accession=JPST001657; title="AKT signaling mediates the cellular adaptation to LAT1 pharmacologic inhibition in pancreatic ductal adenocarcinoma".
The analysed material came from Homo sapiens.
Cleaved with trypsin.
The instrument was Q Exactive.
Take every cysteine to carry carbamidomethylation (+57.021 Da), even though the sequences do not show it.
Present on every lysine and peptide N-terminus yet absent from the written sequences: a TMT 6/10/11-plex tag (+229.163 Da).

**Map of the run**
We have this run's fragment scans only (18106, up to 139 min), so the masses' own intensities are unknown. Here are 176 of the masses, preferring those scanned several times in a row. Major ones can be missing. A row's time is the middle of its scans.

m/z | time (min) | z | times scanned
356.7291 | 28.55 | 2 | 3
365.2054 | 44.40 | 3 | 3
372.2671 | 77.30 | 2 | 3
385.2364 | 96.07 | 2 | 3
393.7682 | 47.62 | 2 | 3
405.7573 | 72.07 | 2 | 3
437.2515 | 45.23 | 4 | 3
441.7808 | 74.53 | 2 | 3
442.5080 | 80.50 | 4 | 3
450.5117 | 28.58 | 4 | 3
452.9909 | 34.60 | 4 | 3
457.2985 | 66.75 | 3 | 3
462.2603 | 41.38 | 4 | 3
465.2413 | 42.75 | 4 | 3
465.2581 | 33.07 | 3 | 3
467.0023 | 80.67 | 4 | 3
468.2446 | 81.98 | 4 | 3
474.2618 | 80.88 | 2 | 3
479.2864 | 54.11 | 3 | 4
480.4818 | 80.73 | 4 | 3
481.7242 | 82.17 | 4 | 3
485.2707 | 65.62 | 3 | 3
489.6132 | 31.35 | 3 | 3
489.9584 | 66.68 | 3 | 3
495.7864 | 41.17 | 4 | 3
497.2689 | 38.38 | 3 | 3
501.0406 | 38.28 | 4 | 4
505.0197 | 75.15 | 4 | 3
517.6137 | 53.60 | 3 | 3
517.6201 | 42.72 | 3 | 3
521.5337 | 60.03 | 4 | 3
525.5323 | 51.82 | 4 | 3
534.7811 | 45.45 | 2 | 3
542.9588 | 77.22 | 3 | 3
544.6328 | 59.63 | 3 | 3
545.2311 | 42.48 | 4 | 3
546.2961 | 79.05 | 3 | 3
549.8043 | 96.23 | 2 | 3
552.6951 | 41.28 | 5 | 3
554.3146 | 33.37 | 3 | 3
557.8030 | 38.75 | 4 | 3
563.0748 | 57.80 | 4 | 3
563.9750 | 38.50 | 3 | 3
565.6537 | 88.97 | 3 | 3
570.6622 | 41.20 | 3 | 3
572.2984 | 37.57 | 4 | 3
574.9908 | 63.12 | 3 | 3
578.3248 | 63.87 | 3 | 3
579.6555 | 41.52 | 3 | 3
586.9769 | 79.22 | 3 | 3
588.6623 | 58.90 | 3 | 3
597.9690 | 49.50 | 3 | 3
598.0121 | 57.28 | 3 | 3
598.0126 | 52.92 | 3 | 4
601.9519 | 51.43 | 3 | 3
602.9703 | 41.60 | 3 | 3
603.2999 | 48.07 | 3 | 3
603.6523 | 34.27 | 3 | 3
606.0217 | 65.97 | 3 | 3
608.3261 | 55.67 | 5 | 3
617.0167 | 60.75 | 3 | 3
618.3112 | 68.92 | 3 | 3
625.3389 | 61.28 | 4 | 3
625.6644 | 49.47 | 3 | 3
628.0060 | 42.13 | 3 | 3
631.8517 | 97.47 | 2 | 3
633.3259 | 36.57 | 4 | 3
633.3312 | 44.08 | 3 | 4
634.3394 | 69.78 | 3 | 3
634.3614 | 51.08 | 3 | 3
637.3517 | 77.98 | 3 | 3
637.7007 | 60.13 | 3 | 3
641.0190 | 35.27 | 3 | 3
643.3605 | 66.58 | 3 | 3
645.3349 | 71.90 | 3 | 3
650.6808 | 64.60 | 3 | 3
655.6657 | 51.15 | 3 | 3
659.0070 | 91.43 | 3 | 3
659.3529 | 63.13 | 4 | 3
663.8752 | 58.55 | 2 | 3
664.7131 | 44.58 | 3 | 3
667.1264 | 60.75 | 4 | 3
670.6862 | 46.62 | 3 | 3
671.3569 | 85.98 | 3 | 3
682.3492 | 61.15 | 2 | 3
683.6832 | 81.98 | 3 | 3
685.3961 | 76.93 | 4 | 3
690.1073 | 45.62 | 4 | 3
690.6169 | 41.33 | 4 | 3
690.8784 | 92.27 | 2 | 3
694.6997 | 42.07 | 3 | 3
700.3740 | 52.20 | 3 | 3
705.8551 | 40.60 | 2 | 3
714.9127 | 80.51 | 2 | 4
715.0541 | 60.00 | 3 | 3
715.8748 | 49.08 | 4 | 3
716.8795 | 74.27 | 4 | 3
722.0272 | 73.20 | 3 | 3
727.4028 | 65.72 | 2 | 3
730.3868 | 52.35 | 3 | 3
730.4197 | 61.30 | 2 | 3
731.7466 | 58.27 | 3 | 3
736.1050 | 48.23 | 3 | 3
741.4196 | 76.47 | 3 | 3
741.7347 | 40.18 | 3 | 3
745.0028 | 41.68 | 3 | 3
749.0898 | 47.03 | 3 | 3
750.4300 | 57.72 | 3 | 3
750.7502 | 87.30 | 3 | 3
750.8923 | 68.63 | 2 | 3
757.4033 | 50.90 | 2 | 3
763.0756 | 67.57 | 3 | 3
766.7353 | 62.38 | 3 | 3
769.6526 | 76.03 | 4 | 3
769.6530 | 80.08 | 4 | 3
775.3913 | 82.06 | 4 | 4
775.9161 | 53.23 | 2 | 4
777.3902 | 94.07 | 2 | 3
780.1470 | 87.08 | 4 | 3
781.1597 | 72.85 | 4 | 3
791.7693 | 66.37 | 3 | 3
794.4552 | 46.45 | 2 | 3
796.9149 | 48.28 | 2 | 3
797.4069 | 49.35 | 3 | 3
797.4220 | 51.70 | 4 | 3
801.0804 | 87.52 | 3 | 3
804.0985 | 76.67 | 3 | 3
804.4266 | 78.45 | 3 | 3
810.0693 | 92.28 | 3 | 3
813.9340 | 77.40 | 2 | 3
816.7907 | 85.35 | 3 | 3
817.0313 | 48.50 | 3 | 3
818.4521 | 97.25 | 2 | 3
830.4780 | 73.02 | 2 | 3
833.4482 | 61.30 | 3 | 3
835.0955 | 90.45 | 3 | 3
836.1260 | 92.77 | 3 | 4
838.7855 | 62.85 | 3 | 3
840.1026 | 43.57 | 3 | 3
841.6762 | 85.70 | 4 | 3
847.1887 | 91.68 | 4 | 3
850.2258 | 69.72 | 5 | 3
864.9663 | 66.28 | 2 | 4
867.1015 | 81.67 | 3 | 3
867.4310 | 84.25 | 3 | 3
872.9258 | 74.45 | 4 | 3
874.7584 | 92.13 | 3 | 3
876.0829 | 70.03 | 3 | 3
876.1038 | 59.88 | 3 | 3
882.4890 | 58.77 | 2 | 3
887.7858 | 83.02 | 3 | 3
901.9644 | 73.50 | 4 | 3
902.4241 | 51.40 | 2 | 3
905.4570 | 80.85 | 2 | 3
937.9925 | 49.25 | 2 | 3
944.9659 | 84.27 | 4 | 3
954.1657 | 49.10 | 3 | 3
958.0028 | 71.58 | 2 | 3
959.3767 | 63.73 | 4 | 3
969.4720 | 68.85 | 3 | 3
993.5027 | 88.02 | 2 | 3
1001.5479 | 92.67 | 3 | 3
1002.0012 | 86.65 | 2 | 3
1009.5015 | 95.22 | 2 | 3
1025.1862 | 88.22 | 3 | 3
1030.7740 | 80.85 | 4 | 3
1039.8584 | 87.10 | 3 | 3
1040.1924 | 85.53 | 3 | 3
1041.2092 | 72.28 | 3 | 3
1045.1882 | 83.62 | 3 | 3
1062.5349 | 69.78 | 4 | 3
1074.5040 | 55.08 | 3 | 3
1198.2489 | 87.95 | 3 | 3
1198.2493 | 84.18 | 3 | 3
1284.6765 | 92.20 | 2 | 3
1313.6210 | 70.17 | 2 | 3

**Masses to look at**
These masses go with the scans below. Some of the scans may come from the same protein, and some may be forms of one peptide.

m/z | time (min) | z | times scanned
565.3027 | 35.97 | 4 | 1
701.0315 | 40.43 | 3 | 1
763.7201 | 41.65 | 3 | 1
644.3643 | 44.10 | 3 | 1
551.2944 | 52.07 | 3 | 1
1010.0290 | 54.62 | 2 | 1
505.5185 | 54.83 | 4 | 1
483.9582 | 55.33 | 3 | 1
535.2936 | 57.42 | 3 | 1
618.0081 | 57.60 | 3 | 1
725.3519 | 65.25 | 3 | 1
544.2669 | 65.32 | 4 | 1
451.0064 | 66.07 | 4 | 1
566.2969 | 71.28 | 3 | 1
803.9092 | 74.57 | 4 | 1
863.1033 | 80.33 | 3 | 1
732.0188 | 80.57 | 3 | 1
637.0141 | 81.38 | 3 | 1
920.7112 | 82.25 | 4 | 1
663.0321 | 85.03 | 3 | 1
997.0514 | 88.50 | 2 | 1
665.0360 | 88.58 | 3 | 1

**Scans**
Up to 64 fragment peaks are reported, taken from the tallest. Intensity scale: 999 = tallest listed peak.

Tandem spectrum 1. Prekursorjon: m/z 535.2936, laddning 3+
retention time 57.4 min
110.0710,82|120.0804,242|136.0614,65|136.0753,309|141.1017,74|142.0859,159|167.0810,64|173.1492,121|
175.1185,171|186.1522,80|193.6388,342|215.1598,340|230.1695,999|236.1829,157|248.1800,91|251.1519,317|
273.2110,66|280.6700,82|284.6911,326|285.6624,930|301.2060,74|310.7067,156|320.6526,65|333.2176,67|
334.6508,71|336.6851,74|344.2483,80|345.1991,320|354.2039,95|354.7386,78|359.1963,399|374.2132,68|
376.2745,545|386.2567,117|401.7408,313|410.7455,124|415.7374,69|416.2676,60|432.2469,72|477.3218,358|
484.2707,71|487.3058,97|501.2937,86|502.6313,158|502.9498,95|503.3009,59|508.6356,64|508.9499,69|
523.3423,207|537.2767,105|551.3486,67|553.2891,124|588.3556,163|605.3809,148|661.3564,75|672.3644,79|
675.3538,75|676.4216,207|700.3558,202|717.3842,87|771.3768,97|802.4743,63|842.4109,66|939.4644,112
Best match: RDS[+79.9663]FLAQTK, 99%
Source protein: Telomere-associated protein RIF1 (RIF1, Q5UIP0)
Fragment annotation:
  120.0804 immonium F
  193.6388 b1²⁺
  230.1695 whole tag
  251.1519 b2²⁺
  285.6624 b3-H3PO4²⁺
  334.6508 b3²⁺
  359.1963 b4-H3PO4²⁺
  376.2745 y1
  415.7374 b5-H3PO4²⁺
  477.3218 y2
  484.2707 b2-NH3
  501.2937 b2
  502.6313 prec-H3PO4³⁺
  503.3009 y7-H3PO4²⁺
  588.3556 y3-NH3
  605.3809 y3
  676.4216 y4
  717.3842 b4-H3PO4

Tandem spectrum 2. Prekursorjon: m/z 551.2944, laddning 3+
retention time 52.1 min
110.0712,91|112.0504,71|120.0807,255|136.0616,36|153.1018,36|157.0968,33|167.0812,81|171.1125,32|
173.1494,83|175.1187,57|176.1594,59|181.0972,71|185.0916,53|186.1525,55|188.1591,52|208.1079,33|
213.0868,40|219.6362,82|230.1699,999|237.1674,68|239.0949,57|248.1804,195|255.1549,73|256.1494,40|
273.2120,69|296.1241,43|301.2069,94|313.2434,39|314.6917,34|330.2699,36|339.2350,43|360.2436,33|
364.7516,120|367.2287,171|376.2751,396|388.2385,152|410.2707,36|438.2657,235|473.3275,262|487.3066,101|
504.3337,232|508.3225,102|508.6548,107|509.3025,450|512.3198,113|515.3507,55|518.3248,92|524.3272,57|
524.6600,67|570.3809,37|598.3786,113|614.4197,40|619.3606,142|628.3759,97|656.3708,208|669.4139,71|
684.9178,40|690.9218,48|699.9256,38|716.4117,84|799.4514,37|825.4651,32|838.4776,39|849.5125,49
Best match: HAAFVT[+79.9663]PDQK, 99%
Source protein: Myb-related protein B (MYBL2, P10244)
Fragment annotation:
  110.0712 immonium H
  120.0807 immonium F
  219.6362 b2²⁺
  230.1699 whole tag
  255.1549 b3²⁺
  339.2350 a1
  367.2287 b1
  376.2751 y1
  410.2707 a2
  438.2657 b2
  487.3066 y2-NH3
  504.3337 y2
  509.3025 b3
  619.3606 y3
  628.3759 a4
  656.3708 b4
  716.4117 y4
  799.4514 y5-H3PO4
  838.4776 b6-H3PO4

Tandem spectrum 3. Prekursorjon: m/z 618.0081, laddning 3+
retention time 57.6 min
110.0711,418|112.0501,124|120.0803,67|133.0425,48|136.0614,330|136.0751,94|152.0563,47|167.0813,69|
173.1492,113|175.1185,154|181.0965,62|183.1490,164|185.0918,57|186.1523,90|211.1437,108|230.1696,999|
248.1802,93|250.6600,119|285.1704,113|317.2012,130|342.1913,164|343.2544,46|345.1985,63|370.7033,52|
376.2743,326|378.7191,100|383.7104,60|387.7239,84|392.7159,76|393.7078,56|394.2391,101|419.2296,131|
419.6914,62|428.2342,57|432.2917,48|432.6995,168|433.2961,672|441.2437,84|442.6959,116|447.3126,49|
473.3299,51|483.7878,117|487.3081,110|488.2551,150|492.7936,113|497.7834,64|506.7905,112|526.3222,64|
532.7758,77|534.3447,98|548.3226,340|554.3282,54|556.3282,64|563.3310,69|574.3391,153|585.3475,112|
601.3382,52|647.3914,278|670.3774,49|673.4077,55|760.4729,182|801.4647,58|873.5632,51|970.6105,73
Best match: NRS[+79.9663]NTPILVDGK, 90%; NRSNT[+79.9663]PILVDGK, 10%
The fragments leave the site open.
Source protein: Glucose-6-phosphate isomerase (GPI, P06744)
Fragment annotation, assuming the first:
  230.1696 whole tag
  250.6600 b2²⁺
  285.1704 b3-H3PO4²⁺
  342.1913 b4-H3PO4²⁺
  376.2743 y1
  392.7159 b5-H3PO4²⁺
  432.6995 b5-H2O²⁺
  433.2961 y2
  441.2437 b6-H3PO4²⁺
  497.7834 b7-H3PO4²⁺
  548.3226 y3
  554.3282 b8-H3PO4²⁺
  585.3475 prec-H3PO4³⁺
  647.3914 y4
  760.4729 y5
  873.5632 y6
  970.6105 y7

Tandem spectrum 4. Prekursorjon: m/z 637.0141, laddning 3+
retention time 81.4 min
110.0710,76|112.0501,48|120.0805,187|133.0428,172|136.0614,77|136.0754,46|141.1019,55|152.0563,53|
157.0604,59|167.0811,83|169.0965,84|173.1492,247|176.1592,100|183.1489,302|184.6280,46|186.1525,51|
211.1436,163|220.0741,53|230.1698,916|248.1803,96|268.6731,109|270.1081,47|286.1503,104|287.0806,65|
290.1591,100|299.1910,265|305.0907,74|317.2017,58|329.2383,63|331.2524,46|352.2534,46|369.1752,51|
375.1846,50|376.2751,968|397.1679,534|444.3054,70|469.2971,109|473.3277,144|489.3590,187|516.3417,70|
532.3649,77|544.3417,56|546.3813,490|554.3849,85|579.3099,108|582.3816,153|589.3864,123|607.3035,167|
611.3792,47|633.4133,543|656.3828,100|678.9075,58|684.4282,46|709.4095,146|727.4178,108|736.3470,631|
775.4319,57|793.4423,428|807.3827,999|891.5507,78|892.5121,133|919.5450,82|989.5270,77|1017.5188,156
Best match: S[+79.9663]PLEAPLVCSGLK, 99%
Source protein: Sentrin-specific protease 5 (SENP5, Q96HI0)
Fragment annotation:
  133.0428 immonium C(cam)
  141.1019 internal AP-CO
  169.0965 internal AP
  183.1489 internal PL-CO
  211.1436 internal PL
  230.1698 whole tag
  287.0806 internal CSG-H2O
  305.0907 internal CSG
  369.1752 a1
  376.2751 y1
  397.1679 b1
  489.3590 y2
  546.3813 y3
  579.3099 a3
  607.3035 b3
  633.4133 y4
  709.4095 b5-H3PO4
  736.3470 b4
  775.4319 y5-H2O
  793.4423 y5
  807.3827 b5
  892.5121 y6
  919.5450 b7-H3PO4
  989.5270 a7
  1017.5188 b7

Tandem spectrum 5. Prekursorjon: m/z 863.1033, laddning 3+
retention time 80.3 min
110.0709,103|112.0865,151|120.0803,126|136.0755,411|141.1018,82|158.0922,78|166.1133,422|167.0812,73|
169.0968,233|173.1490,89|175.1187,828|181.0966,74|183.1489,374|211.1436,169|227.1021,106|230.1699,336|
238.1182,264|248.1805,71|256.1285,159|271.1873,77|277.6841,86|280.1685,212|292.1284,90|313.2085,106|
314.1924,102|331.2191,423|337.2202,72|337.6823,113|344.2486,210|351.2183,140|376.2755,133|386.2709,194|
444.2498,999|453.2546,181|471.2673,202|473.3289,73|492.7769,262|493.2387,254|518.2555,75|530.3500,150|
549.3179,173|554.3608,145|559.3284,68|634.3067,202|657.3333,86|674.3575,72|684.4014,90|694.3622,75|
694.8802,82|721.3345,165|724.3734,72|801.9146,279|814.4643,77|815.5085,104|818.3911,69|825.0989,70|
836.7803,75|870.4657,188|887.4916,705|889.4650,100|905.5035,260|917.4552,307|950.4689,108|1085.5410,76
Best match: RVS[+79.9663]FADPIYQAGLADDIDRR, 99%
Source protein: Telomere-associated protein RIF1 (RIF1, Q5UIP0)
Fragment annotation:
  112.0865 immonium R-NH3
  120.0803 immonium F
  136.0755 immonium Y
  158.0922 y1-NH3
  166.1133 y2²⁺
  175.1187 y1
  183.1489 internal PI-CO
  211.1436 internal PI
  230.1699 whole tag
  277.6841 b3-H3PO4²⁺
  280.1685 y4²⁺
  292.1284 internal YQ
  313.2085 y2-H2O
  314.1924 y2-NH3
  331.2191 y2
  337.6823 y5²⁺
  351.2183 b4-H3PO4²⁺
  386.2709 b1
  444.2498 b6-H3PO4²⁺
  492.7769 b7-H3PO4²⁺
  493.2387 b6²⁺
  549.3179 b8-H3PO4²⁺
  554.3608 b3-H3PO4
  559.3284 y4
  657.3333 y5-NH3
  674.3575 y5
  694.8802 b10-H3PO4²⁺
  801.9146 y14²⁺
  887.4916 b6-H3PO4

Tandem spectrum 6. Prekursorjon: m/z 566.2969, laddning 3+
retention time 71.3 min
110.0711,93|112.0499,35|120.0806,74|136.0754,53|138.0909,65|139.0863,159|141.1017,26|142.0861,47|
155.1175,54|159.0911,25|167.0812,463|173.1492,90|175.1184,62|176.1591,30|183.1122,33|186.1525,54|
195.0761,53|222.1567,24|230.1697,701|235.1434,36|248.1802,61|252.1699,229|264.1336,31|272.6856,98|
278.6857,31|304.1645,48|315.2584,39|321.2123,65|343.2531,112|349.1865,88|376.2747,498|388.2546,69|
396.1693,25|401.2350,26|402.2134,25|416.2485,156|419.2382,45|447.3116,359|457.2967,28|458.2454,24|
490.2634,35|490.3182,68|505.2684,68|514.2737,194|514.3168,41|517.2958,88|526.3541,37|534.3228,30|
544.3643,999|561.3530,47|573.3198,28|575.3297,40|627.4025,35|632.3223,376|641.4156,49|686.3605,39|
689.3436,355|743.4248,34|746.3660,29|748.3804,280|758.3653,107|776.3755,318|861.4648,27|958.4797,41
Best match: WTDGSLS[+79.9663]PPAK, 99%
Source protein: Rho guanine nucleotide exchange factor 11 (ARHGEF11, O15085)
Fragment annotation:
  159.0911 immonium W
  230.1697 whole tag
  272.6856 y3²⁺
  321.2123 y4²⁺
  376.2747 y1
  388.2546 a1
  416.2485 b1
  447.3116 y2
  517.2958 b2
  526.3541 y3-H2O
  544.3643 y3
  632.3223 b3
  641.4156 y4
  689.3436 b4
  748.3804 a5
  758.3653 b5-H2O
  776.3755 b5
  958.4797 b7-H3PO4

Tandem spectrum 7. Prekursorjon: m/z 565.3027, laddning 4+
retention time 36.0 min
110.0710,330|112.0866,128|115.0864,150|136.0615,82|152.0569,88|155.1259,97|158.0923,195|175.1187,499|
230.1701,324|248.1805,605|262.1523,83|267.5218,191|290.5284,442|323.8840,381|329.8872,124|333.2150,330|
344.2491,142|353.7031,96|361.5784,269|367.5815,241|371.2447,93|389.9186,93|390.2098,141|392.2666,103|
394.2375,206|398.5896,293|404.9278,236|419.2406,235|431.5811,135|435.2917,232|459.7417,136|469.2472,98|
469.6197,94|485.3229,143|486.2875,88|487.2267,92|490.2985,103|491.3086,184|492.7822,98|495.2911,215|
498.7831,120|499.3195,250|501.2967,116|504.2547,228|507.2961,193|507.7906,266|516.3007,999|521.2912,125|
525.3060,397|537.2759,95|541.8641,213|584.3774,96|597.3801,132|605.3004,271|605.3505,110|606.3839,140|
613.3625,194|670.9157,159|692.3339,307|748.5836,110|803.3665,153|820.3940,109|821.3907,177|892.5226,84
Best match: RKGS[+79.9663]QITQQSTNQSR at M+1, 95%
Source protein: Cyclin-dependent kinase 9 (CDK9, P50750)
Fragment annotation:
  112.0866 immonium R-NH3
  158.0923 y1-NH3
  175.1187 y1
  230.1701 whole tag
  262.1523 y2
  267.5218 b3³⁺
  390.2098 y3
  392.2666 b3-NH3²⁺
  435.2917 b4-H3PO4²⁺
  487.2267 y4-NH3
  499.3195 b5-H3PO4²⁺
  504.2547 y4
  605.3004 y5
  606.3839 b7-H3PO4²⁺
  692.3339 y6
  803.3665 y7-NH3
  820.3940 y7
  821.3907 y7 isotope

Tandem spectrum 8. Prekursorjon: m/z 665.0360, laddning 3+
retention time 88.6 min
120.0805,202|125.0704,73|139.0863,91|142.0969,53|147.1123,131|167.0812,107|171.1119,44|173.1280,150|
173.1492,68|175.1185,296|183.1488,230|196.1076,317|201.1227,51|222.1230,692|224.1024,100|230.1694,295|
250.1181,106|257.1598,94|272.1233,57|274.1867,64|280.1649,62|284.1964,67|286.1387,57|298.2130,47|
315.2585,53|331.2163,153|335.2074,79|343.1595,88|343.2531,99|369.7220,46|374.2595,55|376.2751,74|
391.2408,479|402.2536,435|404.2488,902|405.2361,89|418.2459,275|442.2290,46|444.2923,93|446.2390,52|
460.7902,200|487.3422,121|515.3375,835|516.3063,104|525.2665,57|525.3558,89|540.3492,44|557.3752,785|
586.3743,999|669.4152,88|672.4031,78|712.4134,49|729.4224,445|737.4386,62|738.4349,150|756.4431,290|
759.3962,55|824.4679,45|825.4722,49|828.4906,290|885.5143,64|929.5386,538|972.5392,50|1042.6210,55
Best match: TALATS[+79.9663]PITVGDLGIVR, 50%; TALAT[+79.9663]SPITVGDLGIVR, 50%
The fragments leave the site open.
Source protein: Probable splicing factor YJU2B (YJU2B, P13994)
Fragment annotation, assuming the first:
  171.1119 internal LG
  173.1280 internal TV-CO
  175.1185 y1
  201.1227 internal TV
  230.1694 whole tag
  257.1598 y2-NH3
  272.1233 internal VGD
  274.1867 y2
  284.1964 internal LGI
  286.1387 internal GDL
  331.2163 b1
  343.1595 internal GDLG
  374.2595 a2
  402.2536 b2
  444.2923 y4
  487.3422 a3
  515.3375 b3
  540.3492 y5-NH3
  557.3752 y5
  586.3743 b4
  669.4152 b5-H2O
  672.4031 y6
  729.4224 y7
  756.4431 b6-H3PO4
  828.4906 y8
  929.5386 y9
  1042.6210 y10

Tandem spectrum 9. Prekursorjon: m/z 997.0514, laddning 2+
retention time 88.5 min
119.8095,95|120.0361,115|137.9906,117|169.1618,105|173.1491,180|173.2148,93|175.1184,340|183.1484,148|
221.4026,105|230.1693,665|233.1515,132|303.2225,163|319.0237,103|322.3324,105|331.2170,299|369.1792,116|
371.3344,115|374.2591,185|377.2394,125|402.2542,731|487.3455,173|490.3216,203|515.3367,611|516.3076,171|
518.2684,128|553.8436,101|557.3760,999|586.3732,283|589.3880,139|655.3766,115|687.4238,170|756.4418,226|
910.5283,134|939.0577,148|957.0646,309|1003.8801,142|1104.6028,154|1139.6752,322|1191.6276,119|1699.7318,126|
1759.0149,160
Best match: TALATS[+79.9663]PITVGDLGIVR, 99%
Source protein: Probable splicing factor YJU2B (YJU2B, P13994)
Fragment annotation:
  175.1184 y1
  230.1693 whole tag
  303.2225 a1
  331.2170 b1
  374.2591 a2
  402.2542 b2
  487.3455 a3
  515.3367 b3
  557.3760 y5
  586.3732 b4
  655.3766 y6-NH3
  687.4238 b5
  756.4418 b6-H3PO4
  1139.6752 y11

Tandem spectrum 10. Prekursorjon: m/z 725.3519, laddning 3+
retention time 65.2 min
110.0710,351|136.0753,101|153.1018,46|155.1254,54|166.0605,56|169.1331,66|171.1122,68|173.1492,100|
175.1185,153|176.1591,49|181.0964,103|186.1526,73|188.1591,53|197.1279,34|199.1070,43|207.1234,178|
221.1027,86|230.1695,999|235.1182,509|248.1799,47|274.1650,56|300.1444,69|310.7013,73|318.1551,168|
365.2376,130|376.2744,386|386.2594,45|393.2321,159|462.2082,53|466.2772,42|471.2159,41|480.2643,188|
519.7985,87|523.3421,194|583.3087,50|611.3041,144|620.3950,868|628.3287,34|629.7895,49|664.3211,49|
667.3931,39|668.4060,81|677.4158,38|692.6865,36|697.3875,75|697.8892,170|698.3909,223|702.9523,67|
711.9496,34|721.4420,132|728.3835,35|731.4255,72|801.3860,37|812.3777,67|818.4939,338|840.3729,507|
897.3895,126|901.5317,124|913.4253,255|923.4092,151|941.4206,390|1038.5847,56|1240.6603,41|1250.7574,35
Best match: YSMDNTPHT[+79.9663]PTPFK, 99%
Source protein: Myb-related protein B (MYBL2, P10244)
Fragment annotation:
  110.0710 immonium H
  136.0753 immonium Y
  171.1122 internal TP-CO
  181.0964 internal TP-H2O
  199.1070 internal TP
  207.1234 internal PH-CO
  230.1695 whole tag
  235.1182 internal PH
  310.7013 y3²⁺
  365.2376 a1
  376.2744 y1
  393.2321 b1
  480.2643 b2
  519.7985 y7-H3PO4²⁺
  523.3421 y2
  583.3087 a3
  611.3041 b3
  620.3950 y3
  629.7895 b9-H3PO4²⁺
  692.6865 prec-H3PO4³⁺
  721.4420 y4
  812.3777 a5
  818.4939 y5
  840.3729 b5
  901.5317 y6-H3PO4
  913.4253 a6
  923.4092 b6-H2O
  941.4206 b6
  1038.5847 y7-H3PO4

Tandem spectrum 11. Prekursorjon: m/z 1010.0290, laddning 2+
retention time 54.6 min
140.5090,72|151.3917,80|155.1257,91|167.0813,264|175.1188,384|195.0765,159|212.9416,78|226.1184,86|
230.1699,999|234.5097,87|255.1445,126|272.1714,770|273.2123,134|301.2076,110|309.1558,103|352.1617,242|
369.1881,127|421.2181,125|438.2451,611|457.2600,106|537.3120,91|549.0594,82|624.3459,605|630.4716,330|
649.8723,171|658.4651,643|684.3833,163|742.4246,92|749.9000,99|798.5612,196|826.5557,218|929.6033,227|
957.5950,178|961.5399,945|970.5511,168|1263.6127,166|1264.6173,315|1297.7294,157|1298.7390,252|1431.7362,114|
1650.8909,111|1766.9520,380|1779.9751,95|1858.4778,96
Best match: AKPAMPQDSVPS[+79.9663]PR, 99%
Source protein: ATP-citrate synthase (ACLY, P53396)
Fragment annotation:
  175.1188 y1
  226.1184 internal PQ
  230.1699 whole tag
  255.1445 y2-NH3
  272.1714 y2
  273.2123 a1
  301.2076 b1
  438.2451 y4-H3PO4
  537.3120 y5-H3PO4
  624.3459 y6-H3PO4
  630.4716 a2
  658.4651 b2
  742.4246 b10²⁺
  798.5612 a4
  826.5557 b4
  929.6033 a5
  957.5950 b5
  1263.6127 y12-H3PO4
  1297.7294 b8

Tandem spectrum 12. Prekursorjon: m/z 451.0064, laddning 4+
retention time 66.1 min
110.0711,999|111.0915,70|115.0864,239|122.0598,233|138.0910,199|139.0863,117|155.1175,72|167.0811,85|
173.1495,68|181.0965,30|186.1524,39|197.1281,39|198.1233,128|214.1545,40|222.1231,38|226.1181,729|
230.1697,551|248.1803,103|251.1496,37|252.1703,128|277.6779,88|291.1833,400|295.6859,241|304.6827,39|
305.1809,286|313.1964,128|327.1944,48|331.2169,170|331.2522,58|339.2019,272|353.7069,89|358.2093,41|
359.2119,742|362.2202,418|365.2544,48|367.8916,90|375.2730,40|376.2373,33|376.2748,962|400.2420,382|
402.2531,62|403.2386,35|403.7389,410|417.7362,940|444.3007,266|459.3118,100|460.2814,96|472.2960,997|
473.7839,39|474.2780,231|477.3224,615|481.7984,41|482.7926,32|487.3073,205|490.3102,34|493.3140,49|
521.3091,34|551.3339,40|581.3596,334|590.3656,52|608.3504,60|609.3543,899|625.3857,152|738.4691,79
Best match: ELHPQLLS[+79.9663]PTK, 99%
Source protein: Guanine nucleotide exchange factor for Rab-3A (RAB3IL1, Q8TBN0)
Fragment annotation:
  110.0711 immonium H
  198.1233 internal PQ-CO
  226.1181 internal PQ
  230.1697 whole tag
  251.1496 internal LH
  305.1809 b3²⁺
  331.2169 a1
  339.2019 internal PQL
  353.7069 b4²⁺
  359.2119 b1
  376.2748 y1
  417.7362 b5²⁺
  444.3007 a2
  459.3118 y2-H2O
  472.2960 b2
  474.2780 b6²⁺
  477.3224 y2
  581.3596 a3
  609.3543 b3

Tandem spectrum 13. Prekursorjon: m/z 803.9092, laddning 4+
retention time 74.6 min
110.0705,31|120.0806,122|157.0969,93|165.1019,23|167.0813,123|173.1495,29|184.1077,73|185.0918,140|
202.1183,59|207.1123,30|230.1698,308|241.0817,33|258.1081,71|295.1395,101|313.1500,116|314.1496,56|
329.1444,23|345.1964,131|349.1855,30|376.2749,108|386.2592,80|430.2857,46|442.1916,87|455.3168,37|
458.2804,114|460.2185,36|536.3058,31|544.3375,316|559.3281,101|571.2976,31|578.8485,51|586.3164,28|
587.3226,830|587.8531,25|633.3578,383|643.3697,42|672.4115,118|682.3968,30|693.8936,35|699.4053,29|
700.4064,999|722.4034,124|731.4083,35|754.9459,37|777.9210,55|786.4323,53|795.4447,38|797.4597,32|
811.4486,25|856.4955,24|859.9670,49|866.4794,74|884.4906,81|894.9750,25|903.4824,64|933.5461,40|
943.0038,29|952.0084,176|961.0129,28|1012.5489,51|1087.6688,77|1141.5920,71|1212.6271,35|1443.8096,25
Best match: DLELPSQEAPSFQGTES[+79.9663]PKPCK, 95%
Source protein: Inactive rhomboid protein 2 (RHBDF2, Q6PJF5)
Fragment annotation:
  120.0806 immonium F
  157.0969 internal PS-CO
  167.0813 internal PS-H2O
  185.0918 internal PS
  230.1698 whole tag
  258.1081 internal QE
  295.1395 internal PSQ-H2O
  313.1500 internal PSQ
  329.1444 internal QEA
  345.1964 b1
  376.2749 y1
  430.2857 a2
  442.1916 internal PSQE
  455.3168 internal PK
  458.2804 b2
  460.2185 internal PSFQ
  536.3058 y2
  544.3375 y5²⁺
  559.3281 a3
  578.8485 y6-H3PO4²⁺
  587.3226 b3
  633.3578 y3
  643.3697 y7-H3PO4²⁺
  672.4115 a4
  682.3968 b4-H2O
  693.8936 y8-H3PO4²⁺
  700.4064 b4
  722.4034 y9-H3PO4²⁺
  786.4323 y10-H3PO4²⁺
  797.4597 b5
  856.4955 a6
  859.9670 y11-H3PO4²⁺
  866.4794 b6-H2O
  884.4906 b6
  903.4824 y12-H3PO4²⁺
  952.0084 y13-H3PO4²⁺
  1012.5489 b7
  1087.6688 y5
  1141.5920 b8
  1212.6271 b9
  1443.8096 y9-H3PO4

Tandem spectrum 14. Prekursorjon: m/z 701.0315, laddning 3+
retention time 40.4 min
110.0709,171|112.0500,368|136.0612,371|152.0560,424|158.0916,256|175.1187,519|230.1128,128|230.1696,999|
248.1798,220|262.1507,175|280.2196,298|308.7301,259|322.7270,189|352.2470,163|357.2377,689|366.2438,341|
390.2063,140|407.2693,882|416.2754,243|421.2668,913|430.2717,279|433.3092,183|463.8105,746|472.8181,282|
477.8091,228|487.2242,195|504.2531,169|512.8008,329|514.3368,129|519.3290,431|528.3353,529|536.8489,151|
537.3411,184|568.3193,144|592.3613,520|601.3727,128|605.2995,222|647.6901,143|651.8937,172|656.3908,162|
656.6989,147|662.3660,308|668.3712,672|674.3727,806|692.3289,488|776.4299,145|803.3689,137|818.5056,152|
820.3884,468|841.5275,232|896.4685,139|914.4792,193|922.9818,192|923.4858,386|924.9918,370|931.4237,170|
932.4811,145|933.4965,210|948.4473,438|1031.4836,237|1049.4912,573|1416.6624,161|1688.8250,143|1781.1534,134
Best match: KGS[+79.9663]QITQQSTNQSR, 98%
Source protein: Cyclin-dependent kinase 9 (CDK9, P50750)
Fragment annotation:
  158.0916 y1-NH3
  175.1187 y1
  230.1128 internal TQ
  230.1696 whole tag
  262.1507 y2
  322.7270 b2²⁺
  357.2377 b3-H3PO4²⁺
  390.2063 y3
  421.2668 b4-H3PO4²⁺
  477.8091 b5-H3PO4²⁺
  487.2242 y4-NH3
  504.2531 y4
  528.3353 b6-H3PO4²⁺
  568.3193 b6-H2O²⁺
  592.3613 b7-H3PO4²⁺
  605.2995 y5
  656.3908 b8-H3PO4²⁺
  668.3712 prec-H3PO4³⁺
  692.3289 y6
  803.3689 y7-NH3
  820.3884 y7
  841.5275 b4-H3PO4
  931.4237 y8-NH3
  948.4473 y8
  1031.4836 y9-H2O
  1049.4912 y9

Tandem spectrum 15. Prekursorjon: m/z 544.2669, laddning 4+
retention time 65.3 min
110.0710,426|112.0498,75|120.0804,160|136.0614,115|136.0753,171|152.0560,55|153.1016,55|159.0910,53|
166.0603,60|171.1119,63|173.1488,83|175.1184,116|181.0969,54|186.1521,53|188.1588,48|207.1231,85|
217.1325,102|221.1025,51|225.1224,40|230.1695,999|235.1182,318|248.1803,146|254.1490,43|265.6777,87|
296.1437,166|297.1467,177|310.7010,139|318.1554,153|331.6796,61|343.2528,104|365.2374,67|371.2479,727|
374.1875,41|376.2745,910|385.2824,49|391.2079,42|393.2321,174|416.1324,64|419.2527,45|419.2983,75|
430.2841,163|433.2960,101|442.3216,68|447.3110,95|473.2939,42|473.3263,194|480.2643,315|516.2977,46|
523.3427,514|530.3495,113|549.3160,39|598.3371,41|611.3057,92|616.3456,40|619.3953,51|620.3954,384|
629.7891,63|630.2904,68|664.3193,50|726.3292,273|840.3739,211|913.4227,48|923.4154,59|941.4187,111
The same neutral mass as scan 10, in a different charge state and at about the same time. The peaks in common include that scan's b2, b3, b5, b6, y1, y2, y3 and y3²⁺.
Best match: YSMDNTPHT[+79.9663]PTPFK, 75%; YSMDNTPHTPT[+79.9663]PFK, 10%; YSMDNT[+79.9663]PHTPTPFK, 10%
The fragments leave the site open.
Source protein: Myb-related protein B (MYBL2, P10244)
Fragment annotation, assuming the first:
  110.0710 immonium H
  120.0804 immonium F
  136.0753 immonium Y
  207.1231 internal PH-CO
  230.1695 whole tag
  235.1182 internal PH
  310.7010 y3²⁺
  365.2374 a1
  376.2745 y1
  393.2321 b1
  416.1324 internal PHT[+79.9663]
  480.2643 b2
  523.3427 y2
  611.3057 b3
  620.3954 y3
  629.7891 b9-H3PO4²⁺
  630.2904 b9-H3PO4²⁺ isotope
  726.3292 b4
  840.3739 b5
  913.4227 a6
  923.4154 b6-H2O
  941.4187 b6

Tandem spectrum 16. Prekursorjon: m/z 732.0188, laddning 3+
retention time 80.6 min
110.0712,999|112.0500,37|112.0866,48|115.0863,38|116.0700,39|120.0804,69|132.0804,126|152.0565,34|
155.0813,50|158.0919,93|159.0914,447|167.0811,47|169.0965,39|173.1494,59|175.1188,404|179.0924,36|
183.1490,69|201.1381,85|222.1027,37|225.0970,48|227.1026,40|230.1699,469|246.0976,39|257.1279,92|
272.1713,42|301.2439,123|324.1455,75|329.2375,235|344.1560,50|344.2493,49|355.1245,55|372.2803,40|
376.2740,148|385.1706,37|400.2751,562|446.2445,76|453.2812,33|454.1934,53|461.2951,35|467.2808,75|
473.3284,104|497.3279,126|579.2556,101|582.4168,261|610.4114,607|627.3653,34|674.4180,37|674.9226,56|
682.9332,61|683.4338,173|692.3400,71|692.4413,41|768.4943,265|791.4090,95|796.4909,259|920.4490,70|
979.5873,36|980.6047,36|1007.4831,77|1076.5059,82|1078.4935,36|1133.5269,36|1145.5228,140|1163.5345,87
Best match: VAPLWHSS[+79.9663]SEVISMADR, 60%; VAPLWHS[+79.9663]SSEVISMADR, 25%; something unlisted, 15%
The fragments leave the site open.
Source protein: Signal-induced proliferation-associated 1-like protein 1 (SIPA1L1, O43166)
Fragment annotation, assuming the first:
  110.0712 immonium H
  112.0866 immonium R-NH3
  158.0919 y1-NH3
  159.0914 immonium W
  169.0965 internal AP
  175.1188 y1
  225.0970 internal HS
  230.1699 whole tag
  301.2439 a1
  324.1455 internal WH
  329.2375 b1
  344.1560 y3-NH3
  372.2803 a2
  400.2751 b2
  467.2808 b6²⁺
  497.3279 b3
  579.2556 y5
  582.4168 a4
  610.4114 b4
  692.3400 y6
  768.4943 a5
  791.4090 y7
  796.4909 b5
  920.4490 y8
  1007.4831 y9
  1076.5059 y10-H3PO4
  1163.5345 y11-H3PO4

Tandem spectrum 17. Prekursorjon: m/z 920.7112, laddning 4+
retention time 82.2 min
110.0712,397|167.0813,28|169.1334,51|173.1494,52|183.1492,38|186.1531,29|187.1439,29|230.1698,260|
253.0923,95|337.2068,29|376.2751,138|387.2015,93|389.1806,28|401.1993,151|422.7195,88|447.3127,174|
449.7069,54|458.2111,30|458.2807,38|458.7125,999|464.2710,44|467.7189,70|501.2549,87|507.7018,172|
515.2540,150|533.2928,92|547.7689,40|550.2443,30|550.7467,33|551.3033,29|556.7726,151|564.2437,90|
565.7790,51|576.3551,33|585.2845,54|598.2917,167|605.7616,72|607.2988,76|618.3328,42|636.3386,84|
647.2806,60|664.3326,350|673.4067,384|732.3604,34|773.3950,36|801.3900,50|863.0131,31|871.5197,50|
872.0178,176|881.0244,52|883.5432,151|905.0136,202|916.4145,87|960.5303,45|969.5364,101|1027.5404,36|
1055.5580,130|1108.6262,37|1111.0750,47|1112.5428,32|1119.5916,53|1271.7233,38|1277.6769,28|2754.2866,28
Best match: SFS[+79.9663]MHDLTTIQGDEPVGQRPYQPLPEAK, 90%; S[+79.9663]FSMHDLTTIQGDEPVGQRPYQPLPEAK, 5%
The fragments leave the site open.
Source protein: Receptor expression-enhancing protein 3 (REEP3, Q6NUK4)
Fragment annotation, assuming the first:
  110.0712 immonium H
  230.1698 whole tag
  253.0923 internal HD
  337.2068 y4²⁺
  376.2751 y1
  389.1806 internal PYQ
  401.1993 b5-H3PO4²⁺
  447.3127 y2
  458.7125 b6-H3PO4²⁺
  464.2710 b2
  507.7018 b6²⁺
  515.2540 b7-H3PO4²⁺
  533.2928 b3-H3PO4
  564.2437 b7²⁺
  565.7790 b8-H3PO4²⁺
  576.3551 y3
  605.7616 b8-H2O²⁺
  664.3326 b4-H3PO4
  673.4067 y4
  801.3900 b5-H3PO4
  883.5432 y6
  905.0136 y14²⁺
  916.4145 b6-H3PO4
  960.5303 y15-H2O²⁺
  969.5364 y15²⁺
  1055.5580 y17²⁺
  1111.0750 y18-NH3²⁺
  1119.5916 y18²⁺
  1271.7233 y9

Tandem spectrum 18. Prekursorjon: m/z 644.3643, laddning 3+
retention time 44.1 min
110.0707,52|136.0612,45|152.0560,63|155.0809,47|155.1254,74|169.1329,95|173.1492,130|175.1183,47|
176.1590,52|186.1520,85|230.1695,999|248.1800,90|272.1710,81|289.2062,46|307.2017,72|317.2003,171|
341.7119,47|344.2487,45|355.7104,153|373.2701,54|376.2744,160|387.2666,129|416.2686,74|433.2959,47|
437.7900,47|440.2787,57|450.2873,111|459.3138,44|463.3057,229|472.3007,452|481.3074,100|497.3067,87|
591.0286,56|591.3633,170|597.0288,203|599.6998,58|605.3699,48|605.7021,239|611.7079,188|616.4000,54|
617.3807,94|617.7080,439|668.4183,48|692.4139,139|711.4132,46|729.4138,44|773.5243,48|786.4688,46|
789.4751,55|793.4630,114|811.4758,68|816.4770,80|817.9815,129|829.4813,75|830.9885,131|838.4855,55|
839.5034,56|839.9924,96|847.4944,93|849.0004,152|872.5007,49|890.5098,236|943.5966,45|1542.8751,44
Best match: SVKTS[+79.9663]PTTQSK, 98%
Source protein: Telomere-associated protein RIF1 (RIF1, Q5UIP0)
Fragment annotation:
  230.1695 whole tag
  289.2062 a1
  317.2003 b1
  376.2744 y1
  387.2666 b3²⁺
  416.2686 b2
  437.7900 b4²⁺
  463.3057 y2
  472.3007 b5-H3PO4²⁺
  591.3633 y3
  611.7079 prec-H3PO4³⁺
  692.4139 y4
  729.4138 b10-H3PO4²⁺
  773.5243 b3
  793.4630 y5
  872.5007 y6-H2O
  890.5098 y6
  943.5966 b5-H3PO4

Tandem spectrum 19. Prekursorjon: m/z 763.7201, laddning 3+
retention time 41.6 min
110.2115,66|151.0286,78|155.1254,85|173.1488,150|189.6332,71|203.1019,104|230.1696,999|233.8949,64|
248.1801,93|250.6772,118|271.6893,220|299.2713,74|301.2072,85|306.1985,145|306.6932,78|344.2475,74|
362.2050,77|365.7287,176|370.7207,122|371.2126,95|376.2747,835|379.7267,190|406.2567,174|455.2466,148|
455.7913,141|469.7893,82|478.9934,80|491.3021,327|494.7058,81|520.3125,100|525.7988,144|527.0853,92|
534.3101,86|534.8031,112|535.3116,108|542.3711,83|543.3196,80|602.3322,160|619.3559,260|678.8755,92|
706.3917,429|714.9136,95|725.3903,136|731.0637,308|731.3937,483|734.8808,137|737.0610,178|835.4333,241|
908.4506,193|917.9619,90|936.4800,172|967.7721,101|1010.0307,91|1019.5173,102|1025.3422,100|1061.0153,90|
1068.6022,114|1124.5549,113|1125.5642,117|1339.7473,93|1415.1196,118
Best match: RRS[+79.9663]EVVESTTESQDK, 95%
Source protein: Telomere-associated protein RIF1 (RIF1, Q5UIP0)
Fragment annotation:
  203.1019 internal TT
  230.1696 whole tag
  271.6893 b2²⁺
  306.1985 b3-H3PO4²⁺
  370.7207 b4-H3PO4²⁺
  376.2747 y1
  469.7893 b6-H3PO4²⁺
  491.3021 y2
  534.3101 b7-H3PO4²⁺
  542.3711 b2
  602.3322 y3-NH3
  619.3559 y3
  678.8755 b10-H3PO4²⁺
  706.3917 y4
  731.0637 prec-H3PO4³⁺
  731.3937 prec-H3PO4³⁺ isotope
  835.4333 y5
  908.4506 b14-H3PO4²⁺
  936.4800 y6
  1019.5173 b6-NH3
  1124.5549 y8
  1125.5642 y8 isotope

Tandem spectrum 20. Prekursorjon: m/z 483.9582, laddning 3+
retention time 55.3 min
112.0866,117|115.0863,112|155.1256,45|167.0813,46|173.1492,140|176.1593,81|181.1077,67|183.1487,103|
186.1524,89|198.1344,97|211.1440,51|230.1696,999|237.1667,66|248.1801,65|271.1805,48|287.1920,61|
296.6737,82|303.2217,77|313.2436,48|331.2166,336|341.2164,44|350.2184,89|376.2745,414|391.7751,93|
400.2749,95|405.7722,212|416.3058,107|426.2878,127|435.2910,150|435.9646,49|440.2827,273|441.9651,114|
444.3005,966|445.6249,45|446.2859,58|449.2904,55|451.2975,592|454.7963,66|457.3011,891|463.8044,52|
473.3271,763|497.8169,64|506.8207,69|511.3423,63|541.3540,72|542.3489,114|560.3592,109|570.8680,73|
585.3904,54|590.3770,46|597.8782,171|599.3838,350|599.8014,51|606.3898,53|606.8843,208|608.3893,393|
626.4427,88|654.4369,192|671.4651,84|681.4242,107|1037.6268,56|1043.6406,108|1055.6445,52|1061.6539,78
Best match: TLPIRS[+79.9663]PK, 99%
Source protein: Telomere-associated protein RIF1 (RIF1, Q5UIP0)
Fragment annotation:
  112.0866 immonium R-NH3
  183.1487 internal LP-CO
  211.1440 internal LP
  230.1696 whole tag
  237.1667 y2²⁺
  303.2217 a1
  331.2166 b1
  376.2745 y1
  405.7722 b5²⁺
  416.3058 a2
  426.2878 b2-H2O
  440.2827 b6-H3PO4²⁺
  444.3005 b2
  451.2975 prec-H3PO4³⁺
  454.7963 y6-H3PO4²⁺
  473.3271 y2
  511.3423 y7-H3PO4²⁺
  541.3540 b3
  542.3489 y3-H3PO4
  626.4427 a4
  654.4369 b4

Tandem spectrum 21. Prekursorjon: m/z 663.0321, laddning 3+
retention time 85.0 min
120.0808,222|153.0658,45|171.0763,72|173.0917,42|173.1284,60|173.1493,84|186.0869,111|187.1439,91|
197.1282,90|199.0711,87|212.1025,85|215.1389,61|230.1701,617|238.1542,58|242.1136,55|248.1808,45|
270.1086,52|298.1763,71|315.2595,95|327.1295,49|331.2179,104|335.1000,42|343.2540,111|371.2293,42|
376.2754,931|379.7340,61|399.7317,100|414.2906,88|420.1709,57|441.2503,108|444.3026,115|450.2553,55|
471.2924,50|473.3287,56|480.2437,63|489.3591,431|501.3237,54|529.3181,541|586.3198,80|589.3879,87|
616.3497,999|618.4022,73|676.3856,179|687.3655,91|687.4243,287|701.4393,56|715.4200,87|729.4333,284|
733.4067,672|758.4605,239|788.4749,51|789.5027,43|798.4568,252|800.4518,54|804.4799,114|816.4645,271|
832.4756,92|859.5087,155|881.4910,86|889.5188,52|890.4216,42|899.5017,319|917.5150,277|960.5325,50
Best match: TIGDLSTLTAS[+79.9663]EIK, 98%
Source protein: Telomere-associated protein RIF1 (RIF1, Q5UIP0)
Fragment annotation:
  173.0917 internal TA
  187.1439 internal TL-CO
  197.1282 internal TL-H2O
  215.1389 internal TL
  230.1701 whole tag
  331.2179 b1
  376.2754 y1
  379.7340 y5-H3PO4²⁺
  444.3026 b2
  473.3287 a3
  489.3591 y2
  501.3237 b3
  616.3497 b4
  618.4022 y3
  687.4243 y4-H3PO4
  701.4393 a5
  729.4333 b5
  758.4605 y5-H3PO4
  788.4749 a6
  798.4568 b6-H2O
  816.4645 b6
  859.5087 y6-H3PO4
  889.5188 a7
  899.5017 b7-H2O
  917.5150 b7

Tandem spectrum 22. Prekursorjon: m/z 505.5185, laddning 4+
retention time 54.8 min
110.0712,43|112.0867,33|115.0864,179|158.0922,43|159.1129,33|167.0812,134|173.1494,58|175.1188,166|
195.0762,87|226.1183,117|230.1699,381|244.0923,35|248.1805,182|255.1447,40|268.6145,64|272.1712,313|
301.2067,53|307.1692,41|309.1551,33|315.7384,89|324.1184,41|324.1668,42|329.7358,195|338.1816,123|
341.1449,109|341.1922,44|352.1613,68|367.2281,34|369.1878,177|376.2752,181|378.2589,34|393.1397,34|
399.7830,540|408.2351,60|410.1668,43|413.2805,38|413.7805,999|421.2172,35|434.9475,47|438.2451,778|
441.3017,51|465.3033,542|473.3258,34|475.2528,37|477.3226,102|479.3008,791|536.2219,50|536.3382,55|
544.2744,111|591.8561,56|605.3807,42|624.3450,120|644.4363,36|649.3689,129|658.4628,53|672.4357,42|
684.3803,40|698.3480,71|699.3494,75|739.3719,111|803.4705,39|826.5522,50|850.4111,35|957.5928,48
The same neutral mass as scan 11, at another charge and at about the same time. The peaks in common include that scan's b1, b2, b4, b5, y1 and y2.
Best match: AKPAMPQDSVPS[+79.9663]PR, 99%
Source protein: ATP-citrate synthase (ACLY, P53396)
Fragment annotation:
  112.0867 immonium R-NH3
  158.0922 y1-NH3
  175.1188 y1
  226.1183 internal PQ
  230.1699 whole tag
  244.0923 internal QD
  255.1447 y2-NH3
  268.6145 y4²⁺
  272.1712 y2
  301.2067 b1
  329.7358 b2²⁺
  341.1449 internal PQD
  341.1922 y3-H3PO4
  378.2589 b3²⁺
  413.7805 b4²⁺
  438.2451 y4-H3PO4
  479.3008 b5²⁺
  536.2219 y4
  591.8561 b7²⁺
  624.3450 y6-H3PO4
  649.3689 b8²⁺
  658.4628 b2
  739.3719 y7-H3PO4
  826.5522 b4
  957.5928 b5

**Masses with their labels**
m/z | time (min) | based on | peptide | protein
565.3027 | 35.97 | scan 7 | RKGS[+79.9663]QITQQSTNQSR at M+1 | CDK9
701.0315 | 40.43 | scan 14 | KGS[+79.9663]QITQQSTNQSR | CDK9
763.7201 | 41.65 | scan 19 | RRS[+79.9663]EVVESTTESQDK | RIF1
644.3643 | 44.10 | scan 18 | SVKTS[+79.9663]PTTQSK | RIF1
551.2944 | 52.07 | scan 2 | HAAFVT[+79.9663]PDQK | MYBL2
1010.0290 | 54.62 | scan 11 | AKPAMPQDSVPS[+79.9663]PR | ACLY
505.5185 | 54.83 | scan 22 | AKPAMPQDSVPS[+79.9663]PR | ACLY
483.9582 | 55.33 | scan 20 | TLPIRS[+79.9663]PK | RIF1
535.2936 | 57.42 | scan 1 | RDS[+79.9663]FLAQTK | RIF1
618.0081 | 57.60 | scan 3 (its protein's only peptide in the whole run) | NRS[+79.9663]NTPILVDGK (site uncertain) | GPI (rests on one peptide)
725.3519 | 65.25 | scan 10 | YSMDNTPHT[+79.9663]PTPFK | MYBL2
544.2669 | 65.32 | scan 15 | YSMDNTPHT[+79.9663]PTPFK (site uncertain) | MYBL2
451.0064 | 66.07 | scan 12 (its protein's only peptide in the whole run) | ELHPQLLS[+79.9663]PTK | RAB3IL1 (rests on one peptide)
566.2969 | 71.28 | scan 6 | WTDGSLS[+79.9663]PPAK | ARHGEF11
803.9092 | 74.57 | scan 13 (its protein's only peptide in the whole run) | DLELPSQEAPSFQGTES[+79.9663]PKPCK | RHBDF2 (rests on one peptide)
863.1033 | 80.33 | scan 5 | RVS[+79.9663]FADPIYQAGLADDIDRR | RIF1
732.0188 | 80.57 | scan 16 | VAPLWHSS[+79.9663]SEVISMADR (site uncertain) | SIPA1L1
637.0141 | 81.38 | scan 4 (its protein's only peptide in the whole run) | S[+79.9663]PLEAPLVCSGLK | SENP5 (rests on one peptide)
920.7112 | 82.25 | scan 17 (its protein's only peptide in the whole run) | SFS[+79.9663]MHDLTTIQGDEPVGQRPYQPLPEAK (site uncertain) | REEP3 (rests on one peptide)
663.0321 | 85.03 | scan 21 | TIGDLSTLTAS[+79.9663]EIK | RIF1
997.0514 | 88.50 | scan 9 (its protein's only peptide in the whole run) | TALATS[+79.9663]PITVGDLGIVR | YJU2B (rests on one peptide)
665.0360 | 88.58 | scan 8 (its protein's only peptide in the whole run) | TALATS[+79.9663]PITVGDLGIVR (site uncertain) | YJU2B (rests on one peptide)

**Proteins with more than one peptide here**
- Scans 1, 5, 18, 19, 20 and 21: 6 peptides of Telomere-associated protein RIF1 (RIF1, Q5UIP0). These scans cover residues 1006-1014, 1420-1434, 2203-2222, 2239-2249 and 2329-2350 of its 2472 residues.
- Scans 2, 10 and 15: 2 peptides of Myb-related protein B (MYBL2, P10244). These scans cover residues 500-523 of its 700 residues.
- Scans 7 and 14: 2 peptides of Cyclin-dependent kinase 9 (CDK9, P50750). These scans cover residues 344-358 of its 372 residues.